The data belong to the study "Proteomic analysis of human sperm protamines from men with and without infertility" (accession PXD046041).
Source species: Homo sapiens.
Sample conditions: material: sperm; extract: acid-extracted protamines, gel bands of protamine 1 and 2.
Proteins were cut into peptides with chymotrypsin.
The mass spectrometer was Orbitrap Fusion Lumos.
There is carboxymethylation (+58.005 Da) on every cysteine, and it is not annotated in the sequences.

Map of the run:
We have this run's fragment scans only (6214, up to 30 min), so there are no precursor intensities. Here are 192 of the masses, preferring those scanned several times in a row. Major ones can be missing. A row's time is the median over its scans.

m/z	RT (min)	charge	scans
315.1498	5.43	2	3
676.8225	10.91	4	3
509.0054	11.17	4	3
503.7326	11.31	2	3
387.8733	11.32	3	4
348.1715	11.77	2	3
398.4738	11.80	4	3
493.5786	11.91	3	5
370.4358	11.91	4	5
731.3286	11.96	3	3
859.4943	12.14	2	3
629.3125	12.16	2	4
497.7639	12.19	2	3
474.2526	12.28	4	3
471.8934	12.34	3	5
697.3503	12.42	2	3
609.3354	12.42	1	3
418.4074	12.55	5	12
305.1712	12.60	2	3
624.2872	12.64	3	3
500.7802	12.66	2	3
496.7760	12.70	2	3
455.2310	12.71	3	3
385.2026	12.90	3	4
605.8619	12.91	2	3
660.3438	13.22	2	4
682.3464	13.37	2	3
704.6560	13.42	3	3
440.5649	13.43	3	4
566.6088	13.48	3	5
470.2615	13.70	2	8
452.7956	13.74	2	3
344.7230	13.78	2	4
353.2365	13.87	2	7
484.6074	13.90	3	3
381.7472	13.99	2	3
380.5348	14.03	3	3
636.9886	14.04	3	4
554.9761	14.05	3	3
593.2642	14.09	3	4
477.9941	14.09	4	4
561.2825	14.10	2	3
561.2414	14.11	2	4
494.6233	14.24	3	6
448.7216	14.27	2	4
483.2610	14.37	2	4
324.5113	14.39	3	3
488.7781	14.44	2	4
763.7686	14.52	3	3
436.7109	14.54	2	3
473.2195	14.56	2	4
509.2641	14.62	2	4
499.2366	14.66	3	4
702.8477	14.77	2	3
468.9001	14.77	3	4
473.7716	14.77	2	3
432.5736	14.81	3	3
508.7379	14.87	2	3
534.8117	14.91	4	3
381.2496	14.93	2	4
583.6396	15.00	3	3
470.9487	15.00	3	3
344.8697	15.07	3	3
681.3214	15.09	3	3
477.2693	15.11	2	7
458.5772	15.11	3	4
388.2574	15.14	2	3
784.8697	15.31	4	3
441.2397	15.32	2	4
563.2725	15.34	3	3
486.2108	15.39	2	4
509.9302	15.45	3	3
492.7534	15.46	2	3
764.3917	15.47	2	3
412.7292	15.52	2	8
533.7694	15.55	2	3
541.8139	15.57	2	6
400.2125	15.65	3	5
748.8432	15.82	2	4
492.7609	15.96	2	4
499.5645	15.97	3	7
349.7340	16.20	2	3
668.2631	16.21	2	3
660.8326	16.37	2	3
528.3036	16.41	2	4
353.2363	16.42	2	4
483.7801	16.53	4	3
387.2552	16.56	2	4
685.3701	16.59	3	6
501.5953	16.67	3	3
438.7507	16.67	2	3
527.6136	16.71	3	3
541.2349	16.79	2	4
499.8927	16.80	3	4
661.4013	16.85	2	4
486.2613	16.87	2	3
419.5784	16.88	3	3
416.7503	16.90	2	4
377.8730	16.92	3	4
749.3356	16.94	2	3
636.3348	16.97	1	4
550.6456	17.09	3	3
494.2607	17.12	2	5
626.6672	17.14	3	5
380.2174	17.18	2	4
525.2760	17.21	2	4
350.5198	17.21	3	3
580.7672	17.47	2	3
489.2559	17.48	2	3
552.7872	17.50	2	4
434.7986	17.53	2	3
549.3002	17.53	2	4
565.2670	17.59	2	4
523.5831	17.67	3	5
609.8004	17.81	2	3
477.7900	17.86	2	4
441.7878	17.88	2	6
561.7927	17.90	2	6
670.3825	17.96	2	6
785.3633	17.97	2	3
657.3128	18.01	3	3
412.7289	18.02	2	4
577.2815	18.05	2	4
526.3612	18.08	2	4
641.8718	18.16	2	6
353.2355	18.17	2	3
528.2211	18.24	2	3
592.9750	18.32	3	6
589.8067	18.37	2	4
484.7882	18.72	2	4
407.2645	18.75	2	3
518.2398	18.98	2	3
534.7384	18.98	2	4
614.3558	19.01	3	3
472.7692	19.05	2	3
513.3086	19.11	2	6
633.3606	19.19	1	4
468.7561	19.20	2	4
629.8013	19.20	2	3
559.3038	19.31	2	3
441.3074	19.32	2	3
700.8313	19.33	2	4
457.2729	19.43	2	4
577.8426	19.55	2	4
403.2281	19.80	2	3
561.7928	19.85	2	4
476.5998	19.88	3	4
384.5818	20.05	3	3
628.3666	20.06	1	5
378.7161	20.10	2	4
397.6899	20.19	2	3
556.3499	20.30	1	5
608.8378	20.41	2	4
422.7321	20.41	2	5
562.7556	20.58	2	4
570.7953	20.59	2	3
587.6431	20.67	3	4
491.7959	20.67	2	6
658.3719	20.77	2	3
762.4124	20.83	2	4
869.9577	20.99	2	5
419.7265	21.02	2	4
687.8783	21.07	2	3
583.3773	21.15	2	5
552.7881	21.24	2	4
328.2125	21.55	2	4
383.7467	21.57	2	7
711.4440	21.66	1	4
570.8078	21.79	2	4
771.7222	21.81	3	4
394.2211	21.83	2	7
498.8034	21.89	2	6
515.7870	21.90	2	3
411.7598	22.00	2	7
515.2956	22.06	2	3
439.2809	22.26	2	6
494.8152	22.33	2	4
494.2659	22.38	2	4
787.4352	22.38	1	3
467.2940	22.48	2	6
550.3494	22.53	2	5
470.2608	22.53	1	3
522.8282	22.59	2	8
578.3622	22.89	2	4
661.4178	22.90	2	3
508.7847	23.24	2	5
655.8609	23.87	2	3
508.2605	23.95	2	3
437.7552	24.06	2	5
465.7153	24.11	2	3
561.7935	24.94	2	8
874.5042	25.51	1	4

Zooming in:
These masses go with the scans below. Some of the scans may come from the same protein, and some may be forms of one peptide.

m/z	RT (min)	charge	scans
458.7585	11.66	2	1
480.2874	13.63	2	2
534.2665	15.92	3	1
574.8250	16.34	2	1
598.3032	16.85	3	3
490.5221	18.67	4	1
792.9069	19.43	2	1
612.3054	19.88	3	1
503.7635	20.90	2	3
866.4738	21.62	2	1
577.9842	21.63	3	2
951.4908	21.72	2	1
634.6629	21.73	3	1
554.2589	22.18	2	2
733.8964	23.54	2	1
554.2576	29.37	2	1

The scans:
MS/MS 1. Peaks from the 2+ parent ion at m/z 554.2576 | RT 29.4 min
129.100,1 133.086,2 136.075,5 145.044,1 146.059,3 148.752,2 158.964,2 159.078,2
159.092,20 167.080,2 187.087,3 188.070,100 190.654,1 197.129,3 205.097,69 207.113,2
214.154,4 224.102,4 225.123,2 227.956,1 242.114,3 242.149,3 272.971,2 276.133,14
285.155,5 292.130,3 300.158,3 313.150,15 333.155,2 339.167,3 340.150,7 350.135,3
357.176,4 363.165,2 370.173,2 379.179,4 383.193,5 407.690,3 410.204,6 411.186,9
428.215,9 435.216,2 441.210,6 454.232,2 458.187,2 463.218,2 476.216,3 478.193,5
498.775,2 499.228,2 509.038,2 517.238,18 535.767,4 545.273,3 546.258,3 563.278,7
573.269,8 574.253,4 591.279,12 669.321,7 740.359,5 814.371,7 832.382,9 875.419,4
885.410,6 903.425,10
Assignments: 205.097 (y1), 159.092 (immonium W), 517.238 (y5), 313.150 (PSGA internal), 276.133 (y2), 591.279 (b5), 903.425 (b9), 832.382 (b8), 411.186 (b4-NH3), 428.215 (b4), 573.269 (b5-H2O), 340.150 (b3-NH3), 814.371 (b8-H2O), 563.278 (a5), 410.204 (b4-H2O), 885.410 (b9-H2O), 136.075 (immonium Y), 875.419 (a9), 574.253 (b5-NH3), 224.102 (PSG-H2O internal), 357.176 (b3), 214.154 (a2), 242.149 (b2), 339.167 (b3-H2O), 242.114 (PSG internal), 350.135 (DAY internal), 187.087 (y1-H2O), 225.123 (b2-NH3), 463.218 (LDAY internal), 499.228 (y5-H2O), 333.155 (y3)
Ranking:
  QLDAYPSGAW	99%
Protein: Alpha-S1-casein (CSN1S1, P02662, Bos taurus), a common contaminant

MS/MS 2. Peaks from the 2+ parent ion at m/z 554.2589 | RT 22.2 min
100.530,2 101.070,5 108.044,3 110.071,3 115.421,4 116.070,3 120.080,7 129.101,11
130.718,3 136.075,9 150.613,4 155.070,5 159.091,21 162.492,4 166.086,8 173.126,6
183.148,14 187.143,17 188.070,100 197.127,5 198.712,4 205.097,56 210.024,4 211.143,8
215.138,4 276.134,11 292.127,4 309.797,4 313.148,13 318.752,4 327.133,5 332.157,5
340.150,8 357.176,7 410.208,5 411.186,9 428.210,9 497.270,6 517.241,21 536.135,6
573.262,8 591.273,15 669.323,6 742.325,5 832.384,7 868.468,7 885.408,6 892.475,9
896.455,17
The same precursor as scan 1, but 7 min earlier. The peaks in common include scan 1's b3, b4, b5, b8, y1, y2 and y5.
Assignments: 205.097 (y1), 517.241 (y5), 159.091 (immonium W), 591.273 (b5), 313.148 (PSGA internal), 276.134 (y2), 136.075 (immonium Y), 428.210 (b4), 411.186 (b4-NH3), 340.150 (b3-NH3), 573.262 (b5-H2O), 357.176 (b3), 832.384 (b8), 885.408 (b9-H2O), 410.208 (b4-H2O), 101.070 (a1)
Ranking:
  QLDAYPSGAW	99%
Protein: Alpha-S1-casein (CSN1S1, P02662, Bos taurus), a common contaminant

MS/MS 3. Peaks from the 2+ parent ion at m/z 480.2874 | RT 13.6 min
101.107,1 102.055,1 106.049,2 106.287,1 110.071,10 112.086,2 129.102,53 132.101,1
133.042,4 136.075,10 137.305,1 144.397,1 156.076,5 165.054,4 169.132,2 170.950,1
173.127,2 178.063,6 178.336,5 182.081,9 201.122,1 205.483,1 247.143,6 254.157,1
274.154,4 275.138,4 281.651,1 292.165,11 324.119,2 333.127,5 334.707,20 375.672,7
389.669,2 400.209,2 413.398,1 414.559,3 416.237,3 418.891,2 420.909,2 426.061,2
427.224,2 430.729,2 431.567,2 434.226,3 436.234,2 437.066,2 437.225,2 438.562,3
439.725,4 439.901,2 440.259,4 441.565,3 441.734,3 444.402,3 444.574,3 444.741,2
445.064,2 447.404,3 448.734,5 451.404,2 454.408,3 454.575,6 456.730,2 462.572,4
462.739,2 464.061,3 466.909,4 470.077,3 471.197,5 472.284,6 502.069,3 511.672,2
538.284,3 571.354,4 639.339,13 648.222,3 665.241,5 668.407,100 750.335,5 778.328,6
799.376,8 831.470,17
Assignments: no assignments
Ranking: no peptide assigned

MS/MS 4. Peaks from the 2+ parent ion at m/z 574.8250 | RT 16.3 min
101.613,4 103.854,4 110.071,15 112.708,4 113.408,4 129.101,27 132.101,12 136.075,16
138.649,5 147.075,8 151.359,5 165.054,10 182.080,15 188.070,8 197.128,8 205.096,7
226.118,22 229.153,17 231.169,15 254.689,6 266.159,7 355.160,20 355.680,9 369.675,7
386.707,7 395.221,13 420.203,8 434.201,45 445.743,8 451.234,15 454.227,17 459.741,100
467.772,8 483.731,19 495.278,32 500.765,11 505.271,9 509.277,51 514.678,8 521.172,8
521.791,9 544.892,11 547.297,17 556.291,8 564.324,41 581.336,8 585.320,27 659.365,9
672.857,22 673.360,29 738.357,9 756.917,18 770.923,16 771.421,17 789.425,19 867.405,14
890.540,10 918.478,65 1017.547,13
Assignments: 459.741 (b8++), 918.478 (b8), 509.277 (b9++), 564.324 (b5), 585.320 (y5), 226.118 (PQ internal), 355.160 (PQE internal), 789.425 (b7), 771.421 (b7-H2O), 454.227 (PQEV internal), 547.297 (b5-NH3), 451.234 (b4), 110.071 (immonium H), 231.169 (y2), 395.221 (b7++), 1017.547 (b9), 132.101 (y1), 500.765 (b9-NH3++), 266.159 (b2), 386.707 (b7-NH3++)
Ranking:
  KHQGLPQEVL	99%
Protein: Alpha-S1-casein (CSN1S1, P02662, Bos taurus), a common contaminant

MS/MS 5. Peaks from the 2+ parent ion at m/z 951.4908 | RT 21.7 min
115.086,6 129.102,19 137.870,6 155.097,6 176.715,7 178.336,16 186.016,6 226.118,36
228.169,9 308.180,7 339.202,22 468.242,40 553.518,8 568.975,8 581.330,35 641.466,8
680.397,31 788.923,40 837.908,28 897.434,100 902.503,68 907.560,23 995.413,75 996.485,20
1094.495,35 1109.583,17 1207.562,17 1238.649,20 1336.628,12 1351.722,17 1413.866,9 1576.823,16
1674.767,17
Assignments: 897.434 (y8-H3PO4), 995.413 (y8), 902.503 (p-H3PO4++), 788.923 (y14-H3PO4++), 468.242 (PQLE internal), 226.118 (PQ internal), 1094.495 (y9), 581.330 (PQLEI internal), 680.397 (PQLEIV internal), 837.908 (y14++), 907.560 (b8), 339.202 (PQL internal), 1238.649 (y11-H3PO4), 1351.722 (y12-H3PO4), 1109.583 (y10-H3PO4), 1207.562 (y10), 1576.823 (y14-H3PO4), 1336.628 (y11), 228.169 (b2)
Ranking:
  KVPQLEIVPNS(+79.97)AEERL	80%
Protein: Alpha-S1-casein (CSN1S1, P02662, Bos taurus), a common contaminant, if the peptide is right

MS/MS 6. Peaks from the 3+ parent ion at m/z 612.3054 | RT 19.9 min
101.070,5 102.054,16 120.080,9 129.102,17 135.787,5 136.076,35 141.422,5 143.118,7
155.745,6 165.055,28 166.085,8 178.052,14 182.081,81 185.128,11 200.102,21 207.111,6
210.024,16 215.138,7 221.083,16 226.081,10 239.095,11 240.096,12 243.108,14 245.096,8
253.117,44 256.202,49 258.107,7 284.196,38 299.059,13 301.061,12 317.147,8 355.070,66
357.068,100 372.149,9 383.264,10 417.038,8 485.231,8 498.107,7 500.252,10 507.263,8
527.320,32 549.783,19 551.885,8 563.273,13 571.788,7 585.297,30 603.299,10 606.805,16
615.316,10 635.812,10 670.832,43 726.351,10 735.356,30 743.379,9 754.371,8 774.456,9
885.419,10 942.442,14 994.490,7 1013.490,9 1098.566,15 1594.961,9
Assignments: 182.081 (y1), 253.117 (y2), 670.832 (b12++), 136.076 (immonium Y), 735.356 (b13++), 585.297 (b5), 200.102 (b2), 549.783 (b10++), 102.054 (immonium E), 606.805 (b11++), 1098.566 (b10), 500.252 (b9++), 726.351 (b13-H2O++), 372.149 (NQE internal), 754.371 (y13++), 485.231 (NQEL internal), 101.070 (immonium Q)
Ranking:
  AQQKEPM(+15.99)IGVNQELAY	95%
Protein: Alpha-S1-casein (CSN1S1, P02662, Bos taurus), a common contaminant

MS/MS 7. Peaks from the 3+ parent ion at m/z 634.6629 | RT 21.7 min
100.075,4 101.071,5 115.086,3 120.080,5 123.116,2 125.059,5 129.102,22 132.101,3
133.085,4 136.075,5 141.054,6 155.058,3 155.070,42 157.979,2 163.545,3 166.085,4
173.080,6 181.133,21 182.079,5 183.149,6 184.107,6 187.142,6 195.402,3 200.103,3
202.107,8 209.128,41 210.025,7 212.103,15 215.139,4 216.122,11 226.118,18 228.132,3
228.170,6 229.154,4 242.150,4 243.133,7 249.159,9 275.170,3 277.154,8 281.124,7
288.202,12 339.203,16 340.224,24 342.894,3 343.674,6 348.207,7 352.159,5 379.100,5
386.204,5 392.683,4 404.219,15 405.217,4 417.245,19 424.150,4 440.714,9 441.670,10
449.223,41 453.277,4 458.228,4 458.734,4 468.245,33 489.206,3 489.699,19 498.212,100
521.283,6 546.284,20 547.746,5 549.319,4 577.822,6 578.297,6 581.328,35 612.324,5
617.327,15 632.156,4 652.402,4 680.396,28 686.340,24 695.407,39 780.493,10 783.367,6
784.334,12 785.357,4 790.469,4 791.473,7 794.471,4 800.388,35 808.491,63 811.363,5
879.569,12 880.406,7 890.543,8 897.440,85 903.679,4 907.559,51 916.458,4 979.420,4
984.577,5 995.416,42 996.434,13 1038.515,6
Assignments: 498.212 (y8++), 897.440 (y8-H3PO4), 808.491 (b7), 907.559 (b8), 995.416 (y8), 449.223 (y8-H3PO4++), 209.128 (y3++), 695.407 (b6), 800.388 (y7-H3PO4), 581.328 (PQLEI internal), 468.245 (PQLE internal), 680.396 (PQLEIV internal), 686.340 (y6-H3PO4), 546.284 (y4), 489.699 (y8-NH3++), 417.245 (y3), 226.118 (PQ internal), 339.203 (b6-H2O++), 212.103 (PN internal), 617.327 (y5), 879.569 (a8), 288.202 (y2), 780.493 (a7), 348.207 (b6++), 243.133 (LE internal), 343.674 (y6-H3PO4++), 184.107 (PN-CO internal), 228.170 (b2), 547.746 (y9++), 101.071 (immonium Q), 379.100 (PNS(+79.97) internal), 453.277 (b4), 242.150 (QL internal), 215.139 (LE-CO internal), 489.206 (y8-H2O++), 132.101 (y1), 275.170 (b5-NH3++)
Ranking:
  KVPQLEIVPNS(+79.97)AEERL	99%
Protein: Alpha-S1-casein (CSN1S1, P02662, Bos taurus), a common contaminant

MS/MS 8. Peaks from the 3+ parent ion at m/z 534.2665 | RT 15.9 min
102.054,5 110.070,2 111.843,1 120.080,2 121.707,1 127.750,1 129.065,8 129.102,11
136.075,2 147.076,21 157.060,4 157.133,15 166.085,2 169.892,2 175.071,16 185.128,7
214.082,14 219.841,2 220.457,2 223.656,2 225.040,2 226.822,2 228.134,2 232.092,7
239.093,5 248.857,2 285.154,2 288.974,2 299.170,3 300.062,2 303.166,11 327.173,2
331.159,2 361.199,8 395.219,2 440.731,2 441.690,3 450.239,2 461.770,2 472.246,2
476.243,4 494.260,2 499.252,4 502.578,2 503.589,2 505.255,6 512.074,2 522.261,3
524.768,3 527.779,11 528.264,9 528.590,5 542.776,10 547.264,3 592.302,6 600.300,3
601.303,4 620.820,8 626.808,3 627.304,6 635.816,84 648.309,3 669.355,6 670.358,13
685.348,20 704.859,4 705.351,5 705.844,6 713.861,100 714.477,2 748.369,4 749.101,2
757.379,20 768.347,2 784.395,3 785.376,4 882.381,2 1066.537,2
Assignments: 713.861 (y12++), 635.816 (y10++), 147.076 (a2), 685.348 (y11++), 757.379 (y13++), 175.071 (b2), 214.082 (b3-H2O), 303.166 (a4), 527.779 (y8++), 528.264 (p-H2O+++), 361.199 (y2), 232.092 (b3), 592.302 (y9++), 505.255 (y13+++), 627.304 (y10-NH3++), 705.351 (y12-NH3++), 102.054 (immonium E), 528.590 (p-NH3+++), 476.243 (y12+++), 785.376 (y6), 157.060 (b2-H2O), 748.369 (y13-H2O++), 704.859 (y12-H2O++), 626.808 (y10-H2O++), 547.264 (y4), 648.309 (y5), 110.070 (immonium H), 768.347 (y6-NH3), 331.159 (b4)
Ranking:
  SSGVSEIRHTADRW	99%
Protein: Heat shock protein beta-1 (HSPB1, P04792)

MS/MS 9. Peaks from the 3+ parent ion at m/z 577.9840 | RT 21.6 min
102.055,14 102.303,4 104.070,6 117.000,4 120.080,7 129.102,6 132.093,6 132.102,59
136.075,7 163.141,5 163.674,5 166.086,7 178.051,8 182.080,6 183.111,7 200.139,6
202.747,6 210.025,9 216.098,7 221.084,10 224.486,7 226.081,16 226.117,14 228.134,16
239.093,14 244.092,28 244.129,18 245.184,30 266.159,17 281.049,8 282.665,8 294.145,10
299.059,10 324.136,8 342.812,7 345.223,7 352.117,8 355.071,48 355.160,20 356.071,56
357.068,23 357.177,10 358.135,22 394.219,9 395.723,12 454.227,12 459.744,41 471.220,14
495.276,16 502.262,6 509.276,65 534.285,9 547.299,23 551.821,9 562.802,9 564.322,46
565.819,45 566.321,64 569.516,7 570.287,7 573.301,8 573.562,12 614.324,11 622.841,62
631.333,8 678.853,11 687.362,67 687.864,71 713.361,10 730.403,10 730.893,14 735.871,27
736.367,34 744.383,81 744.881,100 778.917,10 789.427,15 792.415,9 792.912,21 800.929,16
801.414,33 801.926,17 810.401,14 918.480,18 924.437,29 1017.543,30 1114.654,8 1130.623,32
Against scan 4, the neutral mass is about 583.29 Da heavier. Shared peaks include scan 4's b2, b5, b7, b8, b8++, b9, b9++ and y1.
Assignments: 744.881 (b13++ M+1), 744.383 (b13++), 687.864 (b12++ M+1), 687.362 (b12++), 509.276 (b9++), 622.841 (b11++), 132.102 (y1), 564.322 (b5), 565.819 (b10++), 459.744 (b8++), 736.367 (b13-NH3++ M+1), 1130.623 (b10), 1017.543 (b9), 245.184 (y2), 244.092 (NE internal), 735.871 (b13-NH3++), 547.299 (b5-NH3), 358.135 (NEN internal), 355.160 (PQE internal), 918.480 (b8), 266.159 (b2), 226.081 (NE-H2O internal), 800.929 (b14++), 228.134 (LN internal), 789.427 (b7), 226.117 (PQ internal), 102.055 (immonium E), 471.220 (LNEN internal), 454.227 (PQEV internal), 614.324 (b11-NH3++), 678.853 (b12-NH3++), 357.177 (QEV internal), 792.415 (b14-NH3++), 394.219 (b3), 282.665 (b5++), 216.098 (NE-CO internal), 200.139 (LN-CO internal)
Ranking:
  KHQGLPQEVLNENLL	99%
Protein: Alpha-S1-casein (CSN1S1, P02662, Bos taurus), a common contaminant

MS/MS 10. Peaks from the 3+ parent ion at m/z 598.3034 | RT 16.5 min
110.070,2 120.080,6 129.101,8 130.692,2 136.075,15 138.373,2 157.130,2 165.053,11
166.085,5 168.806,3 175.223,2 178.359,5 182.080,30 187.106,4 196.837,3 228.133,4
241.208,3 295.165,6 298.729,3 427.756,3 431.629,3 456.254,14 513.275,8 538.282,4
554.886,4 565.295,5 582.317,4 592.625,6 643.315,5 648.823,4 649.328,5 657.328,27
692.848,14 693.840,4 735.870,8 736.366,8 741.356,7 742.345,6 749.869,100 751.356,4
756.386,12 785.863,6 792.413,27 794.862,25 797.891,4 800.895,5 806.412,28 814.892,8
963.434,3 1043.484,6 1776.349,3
Assignments: 749.869 (b14++), 182.080 (y1), 806.412 (b15++), 657.328 (b12++), 136.075 (immonium Y), 456.254 (b4), 692.848 (b13++), 513.275 (b5), 741.356 (b14-NH3++), 592.625 (p-NH3+++), 295.165 (y2), 228.133 (IN internal), 797.891 (b15-NH3++)
Ranking:
  RAIDGINQRSSDANLY	90%
Protein: Cathelicidin antimicrobial peptide (CAMP, P49913)

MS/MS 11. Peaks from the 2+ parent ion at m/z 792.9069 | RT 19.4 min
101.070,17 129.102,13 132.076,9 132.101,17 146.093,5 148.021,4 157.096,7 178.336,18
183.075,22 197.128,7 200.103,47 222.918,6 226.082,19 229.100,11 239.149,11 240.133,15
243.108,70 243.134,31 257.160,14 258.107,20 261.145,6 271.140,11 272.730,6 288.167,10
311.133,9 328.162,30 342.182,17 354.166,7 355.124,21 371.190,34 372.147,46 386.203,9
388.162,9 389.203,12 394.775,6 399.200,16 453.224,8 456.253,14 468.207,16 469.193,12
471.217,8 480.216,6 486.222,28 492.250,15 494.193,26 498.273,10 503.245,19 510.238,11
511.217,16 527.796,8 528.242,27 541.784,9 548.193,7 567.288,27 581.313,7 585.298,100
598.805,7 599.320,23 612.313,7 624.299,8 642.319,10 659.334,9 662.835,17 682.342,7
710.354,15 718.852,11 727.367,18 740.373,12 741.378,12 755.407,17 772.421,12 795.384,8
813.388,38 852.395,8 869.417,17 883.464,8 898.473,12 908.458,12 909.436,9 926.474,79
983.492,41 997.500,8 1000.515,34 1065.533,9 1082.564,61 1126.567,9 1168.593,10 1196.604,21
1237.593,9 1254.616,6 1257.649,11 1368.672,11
Assignments: 585.298 (b5), 926.474 (b8), 243.108 (NQ internal), 1082.564 (b10), 200.103 (b2), 983.492 (b9), 813.388 (b7), 371.190 (y3-H2O), 1000.515 (y9), 243.134 (y2-H2O), 328.162 (b3), 486.222 (y4-NH3), 567.288 (b5-H2O), 183.075 (b2-NH3), 1196.604 (b11), 258.107 (QE internal), 503.245 (y4), 727.367 (b13++), 101.070 (immonium Q), 662.835 (b12++), 342.182 (PMI internal), 132.101 (y1), 399.200 (GVNQ internal), 492.250 (b9++), 257.160 (QK internal), 456.253 (b4), 129.102 (GV-CO internal), 772.421 (y7), 389.203 (y3), 898.473 (a8), 908.458 (b8-H2O), 271.140 (GVN internal), 1257.649 (y11), 718.852 (b13-NH3++), 229.100 (PM internal), 1368.672 (y12-NH3), 642.319 (y6-NH3), 498.273 (PMIGV internal), 541.784 (b10++), 659.334 (y6), 1065.533 (b10-NH3), 311.133 (b3-NH3), 386.203 (QKE internal), 909.436 (b8-NH3), 795.384 (b7-H2O), 471.217 (VNQE internal), 157.096 (GV internal), 612.313 (PMIGVN internal), 598.805 (b11++), 682.342 (b6), 261.145 (y2)
Ranking:
  AQQKEPMIGVNQEL	99%
Protein: Alpha-S1-casein (CSN1S1, P02662, Bos taurus), a common contaminant

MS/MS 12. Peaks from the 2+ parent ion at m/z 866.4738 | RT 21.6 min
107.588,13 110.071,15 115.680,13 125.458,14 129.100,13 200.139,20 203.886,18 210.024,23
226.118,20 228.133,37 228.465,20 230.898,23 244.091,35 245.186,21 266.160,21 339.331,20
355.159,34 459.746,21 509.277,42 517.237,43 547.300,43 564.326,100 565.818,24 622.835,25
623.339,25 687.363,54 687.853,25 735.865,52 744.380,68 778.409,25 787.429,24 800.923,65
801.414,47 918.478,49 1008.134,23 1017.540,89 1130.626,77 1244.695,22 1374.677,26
Same neutral mass as scan 9, at another charge and at about the same time. Shared peaks include scan 9's b9++, b10, b10++, b11++, b12++, b13++, b14++ and y2.
Assignments: 564.326 (b5), 1017.540 (b9), 1130.626 (b10), 744.380 (b13++), 800.923 (b14++), 687.363 (b12++), 735.865 (b13-NH3++), 918.478 (b8), 547.300 (b5-NH3), 509.277 (b9++), 228.133 (LN internal), 244.091 (NE internal), 355.159 (PQE internal), 623.339 (b11++ M+1), 622.835 (b11++), 565.818 (b10++), 459.746 (b8++), 245.186 (y2), 266.160 (b2), 200.139 (LN-CO internal), 226.118 (PQ internal), 110.071 (immonium H)
Ranking:
  KHQGLPQEVLNENLL	99%
Protein: Alpha-S1-casein (CSN1S1, P02662, Bos taurus), a common contaminant

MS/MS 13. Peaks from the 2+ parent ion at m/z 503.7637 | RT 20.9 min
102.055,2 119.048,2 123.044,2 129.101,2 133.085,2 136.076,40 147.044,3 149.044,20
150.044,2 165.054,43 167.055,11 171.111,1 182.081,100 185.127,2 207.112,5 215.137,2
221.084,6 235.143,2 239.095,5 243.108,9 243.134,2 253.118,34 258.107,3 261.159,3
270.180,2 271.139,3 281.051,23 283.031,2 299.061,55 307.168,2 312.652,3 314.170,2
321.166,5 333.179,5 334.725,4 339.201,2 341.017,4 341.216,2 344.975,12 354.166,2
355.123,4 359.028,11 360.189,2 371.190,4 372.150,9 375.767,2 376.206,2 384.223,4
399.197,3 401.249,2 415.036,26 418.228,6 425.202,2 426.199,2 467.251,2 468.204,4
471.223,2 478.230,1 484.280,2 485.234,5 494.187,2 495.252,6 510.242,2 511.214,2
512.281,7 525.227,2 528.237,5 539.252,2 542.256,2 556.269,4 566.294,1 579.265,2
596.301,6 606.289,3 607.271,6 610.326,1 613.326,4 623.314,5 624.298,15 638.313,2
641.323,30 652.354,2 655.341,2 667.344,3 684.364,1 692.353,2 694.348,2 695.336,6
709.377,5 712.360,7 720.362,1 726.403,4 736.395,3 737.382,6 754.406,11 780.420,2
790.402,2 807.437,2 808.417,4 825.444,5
Compared with scan 6, the neutral mass is about 828.38 Da lighter. Shared peaks include scan 6's y1 and y2. Shifted by that mass: scan 6's b10 to 270.180 (b3 here).
Assignments: 182.081 (y1), 136.076 (immonium Y), 253.118 (y2), 641.323 (b6), 624.298 (b6-NH3), 754.406 (b7), 372.150 (NQE internal), 512.281 (b5), 737.382 (b7-NH3), 485.234 (NQEL internal), 825.444 (b8), 384.223 (b4), 808.417 (b8-NH3), 613.326 (a6), 371.190 (QEL internal), 736.395 (b7-H2O), 271.139 (GVN internal), 399.197 (GVNQ internal), 102.055 (immonium E), 807.437 (b8-H2O), 314.170 (ELA internal), 270.180 (b3), 171.111 (b2)
Ranking:
  IGVNQELAY	99%
Protein: Alpha-S1-casein (CSN1S1, P02662, Bos taurus), a common contaminant

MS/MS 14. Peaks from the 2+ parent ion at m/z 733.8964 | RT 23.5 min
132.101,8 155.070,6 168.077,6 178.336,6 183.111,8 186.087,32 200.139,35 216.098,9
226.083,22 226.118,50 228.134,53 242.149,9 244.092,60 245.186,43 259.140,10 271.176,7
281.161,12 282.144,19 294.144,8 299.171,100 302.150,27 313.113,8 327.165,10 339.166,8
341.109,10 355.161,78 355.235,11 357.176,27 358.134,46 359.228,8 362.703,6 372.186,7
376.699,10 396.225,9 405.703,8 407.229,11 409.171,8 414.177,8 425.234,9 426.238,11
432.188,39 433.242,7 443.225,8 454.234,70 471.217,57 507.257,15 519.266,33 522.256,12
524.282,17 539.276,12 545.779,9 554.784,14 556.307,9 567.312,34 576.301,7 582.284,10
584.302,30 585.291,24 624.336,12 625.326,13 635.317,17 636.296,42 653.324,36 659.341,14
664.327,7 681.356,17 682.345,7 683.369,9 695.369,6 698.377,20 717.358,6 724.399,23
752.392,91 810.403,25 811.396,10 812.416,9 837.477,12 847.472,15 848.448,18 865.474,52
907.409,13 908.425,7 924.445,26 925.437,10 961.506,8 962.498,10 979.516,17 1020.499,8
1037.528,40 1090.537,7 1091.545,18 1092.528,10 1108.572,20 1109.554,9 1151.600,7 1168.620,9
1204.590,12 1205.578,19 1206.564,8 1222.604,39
Compared with scan 9, this peptide measures about 265.15 Da lighter. Recurring here: scan 9's y1 and y2. Moved by the same mass: scan 9's b5 to 299.171 (b3 here), b7 to 524.282 (b5 here), b8 to 653.324 (b6 here), b9 to 752.392 (b7 here), b10 to 865.474 (b8 here).
Assignments: 299.171 (b3), 752.392 (b7), 355.161 (PQE internal), 471.217 (LNEN internal), 865.474 (b8), 358.134 (NEN internal), 245.186 (y2), 636.296 (b6-NH3), 1222.604 (b11), 653.324 (b6), 567.312 (PQEVL internal), 186.087 (b2), 584.302 (y5-H2O), 357.176 (QEV internal), 585.291 (y5-NH3), 724.399 (a7), 698.377 (y6-NH3), 282.144 (b3-NH3), 1205.578 (b11-NH3), 848.448 (b8-NH3), 635.317 (b6-H2O), 524.282 (b5), 681.356 (PQEVLN internal), 979.516 (b9), 847.472 (b8-H2O), 507.257 (b5-NH3), 625.326 (a6), 281.161 (b3-H2O), 1204.590 (b11-H2O), 837.477 (a8), 962.498 (b9-NH3), 396.225 (b4), 1168.620 (y10), 359.228 (y3), 339.166 (QEV-H2O internal), 132.101 (y1), 961.506 (b9-H2O), 1151.600 (y10-NH3), 271.176 (a3), 168.077 (b2-H2O)
Ranking:
  QGLPQEVLNENLL	99%
Protein: Alpha-S1-casein (CSN1S1, P02662, Bos taurus), a common contaminant

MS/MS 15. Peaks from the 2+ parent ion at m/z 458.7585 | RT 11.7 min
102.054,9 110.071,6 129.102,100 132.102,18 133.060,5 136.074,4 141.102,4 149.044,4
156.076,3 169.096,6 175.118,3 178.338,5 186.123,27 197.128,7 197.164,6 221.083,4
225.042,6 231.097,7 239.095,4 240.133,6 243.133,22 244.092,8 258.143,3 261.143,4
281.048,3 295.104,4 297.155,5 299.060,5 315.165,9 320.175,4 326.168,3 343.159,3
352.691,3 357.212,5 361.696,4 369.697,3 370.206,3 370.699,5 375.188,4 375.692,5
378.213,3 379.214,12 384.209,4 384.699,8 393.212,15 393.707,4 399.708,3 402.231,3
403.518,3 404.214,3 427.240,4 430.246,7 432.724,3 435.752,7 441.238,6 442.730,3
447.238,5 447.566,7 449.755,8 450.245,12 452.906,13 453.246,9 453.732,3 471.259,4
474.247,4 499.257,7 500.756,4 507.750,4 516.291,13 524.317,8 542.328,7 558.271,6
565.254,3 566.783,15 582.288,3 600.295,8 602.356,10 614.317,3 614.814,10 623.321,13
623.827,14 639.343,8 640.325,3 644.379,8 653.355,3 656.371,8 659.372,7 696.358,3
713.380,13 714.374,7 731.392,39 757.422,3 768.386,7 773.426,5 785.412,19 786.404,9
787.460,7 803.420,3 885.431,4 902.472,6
Assignments: 731.392 (y6), 186.123 (b2), 243.133 (y2-H2O), 785.412 (b7), 132.102 (y1), 393.212 (b7++), 713.380 (y6-H2O), 450.245 (p-NH3++), 102.054 (immonium E), 315.165 (b3), 384.699 (b7-NH3++), 524.317 (b5-H2O), 656.371 (b6), 449.755 (p-H2O++), 639.343 (b6-NH3), 542.328 (b5), 430.246 (y7++), 768.386 (b7-NH3), 169.096 (b2-NH3), 357.212 (EKV internal), 297.155 (b3-H2O), 375.188 (y3), 320.175 (b6-NH3++), 384.209 (b7-H2O++), 261.143 (y2), 343.159 (VNE internal), 757.422 (a7)
Ranking:
  GKEKVNEL	99%
Protein: Alpha-S1-casein (CSN1S1, P02662, Bos taurus), a common contaminant

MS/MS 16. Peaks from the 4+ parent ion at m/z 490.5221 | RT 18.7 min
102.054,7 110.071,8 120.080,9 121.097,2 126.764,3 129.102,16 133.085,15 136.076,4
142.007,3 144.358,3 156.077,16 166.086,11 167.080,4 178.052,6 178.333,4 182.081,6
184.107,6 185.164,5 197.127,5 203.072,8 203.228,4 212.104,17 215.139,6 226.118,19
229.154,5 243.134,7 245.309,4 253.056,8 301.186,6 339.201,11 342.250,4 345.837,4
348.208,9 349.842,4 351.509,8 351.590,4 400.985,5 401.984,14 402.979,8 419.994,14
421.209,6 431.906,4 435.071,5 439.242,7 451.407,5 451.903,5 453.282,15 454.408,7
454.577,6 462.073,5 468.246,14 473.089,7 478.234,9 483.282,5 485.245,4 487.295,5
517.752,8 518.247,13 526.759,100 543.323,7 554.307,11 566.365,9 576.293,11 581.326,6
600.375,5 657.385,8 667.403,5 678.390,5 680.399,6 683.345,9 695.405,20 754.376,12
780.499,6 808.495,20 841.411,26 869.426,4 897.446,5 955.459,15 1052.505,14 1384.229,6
Relative to scan 7, the neutral mass is about 57.09 Da heavier. Recurring here: that scan's b4, b6, b6++ and b7. Moved by the same mass, divided by the ion's charge: scan 7's y8 to 1052.505 (y9 here), y8++ to 526.759 (y9++ here), y9++ to 576.293 (y10++ here).
Assignments: 526.759 (y9++), 841.411 (y7), 808.495 (b7), 695.405 (b6), 226.118 (PQ internal), 212.104 (PN internal), 156.077 (y1), 453.282 (b4), 955.459 (y8), 1052.505 (y9), 468.246 (PQLE internal), 518.247 (y9-NH3++), 754.376 (y6), 554.307 (y4), 576.293 (y10++), 339.201 (b6-H2O++), 566.365 (b5), 348.208 (b6++), 478.234 (y8++), 683.345 (y5), 351.509 (y9+++), 110.071 (immonium H), 517.752 (y9-H2O++), 243.134 (LE internal), 102.054 (immonium E), 215.139 (LE-CO internal), 780.499 (a7), 581.326 (PQLEI internal), 680.399 (PQLEIV internal), 184.107 (PN-CO internal), 421.209 (y7++), 678.390 (b6-NH3), 197.127 (VP internal)
Ranking:
  KVPQLEIVPNSAEERLH	99%
Protein: Alpha-S1-casein (CSN1S1, P02662, Bos taurus), a common contaminant

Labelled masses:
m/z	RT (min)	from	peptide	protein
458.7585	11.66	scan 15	GKEKVNEL	CSN1S1 of Bos taurus, a contaminant
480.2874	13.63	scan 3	no label	-
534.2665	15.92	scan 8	SSGVSEIRHTADRW	HSPB1
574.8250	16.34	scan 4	KHQGLPQEVL	CSN1S1 of Bos taurus, a contaminant
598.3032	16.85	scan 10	RAIDGINQRSSDANLY	CAMP
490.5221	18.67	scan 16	KVPQLEIVPNSAEERLH	CSN1S1 of Bos taurus, a contaminant
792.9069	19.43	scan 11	AQQKEPMIGVNQEL	CSN1S1 of Bos taurus, a contaminant
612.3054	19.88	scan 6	AQQKEPM(+15.99)IGVNQELAY	CSN1S1 of Bos taurus, a contaminant
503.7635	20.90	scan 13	IGVNQELAY	CSN1S1 of Bos taurus, a contaminant
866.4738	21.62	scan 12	KHQGLPQEVLNENLL	CSN1S1 of Bos taurus, a contaminant
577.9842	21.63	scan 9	KHQGLPQEVLNENLL	CSN1S1 of Bos taurus, a contaminant
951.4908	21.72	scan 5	KVPQLEIVPNS(+79.97)AEERL (uncertain)	CSN1S1 of Bos taurus, a contaminant, if the peptide is right
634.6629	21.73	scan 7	KVPQLEIVPNS(+79.97)AEERL	CSN1S1 of Bos taurus, a contaminant
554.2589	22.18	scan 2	QLDAYPSGAW	CSN1S1 of Bos taurus, a contaminant
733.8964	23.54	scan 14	QGLPQEVLNENLL	CSN1S1 of Bos taurus, a contaminant
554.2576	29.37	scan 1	QLDAYPSGAW	CSN1S1 of Bos taurus, a contaminant

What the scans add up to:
- Scans 1, 2, 4, 6, 7, 9, 11, 12, 13, 14, 15 and 16: 10 peptides of Alpha-S1-casein (CSN1S1, P02662, Bos taurus), a common contaminant. These scans cover residues 22-36, 48-55, 120-136, 144-159 and 170-179 of its 214 residues. Scan 5 may belong here too.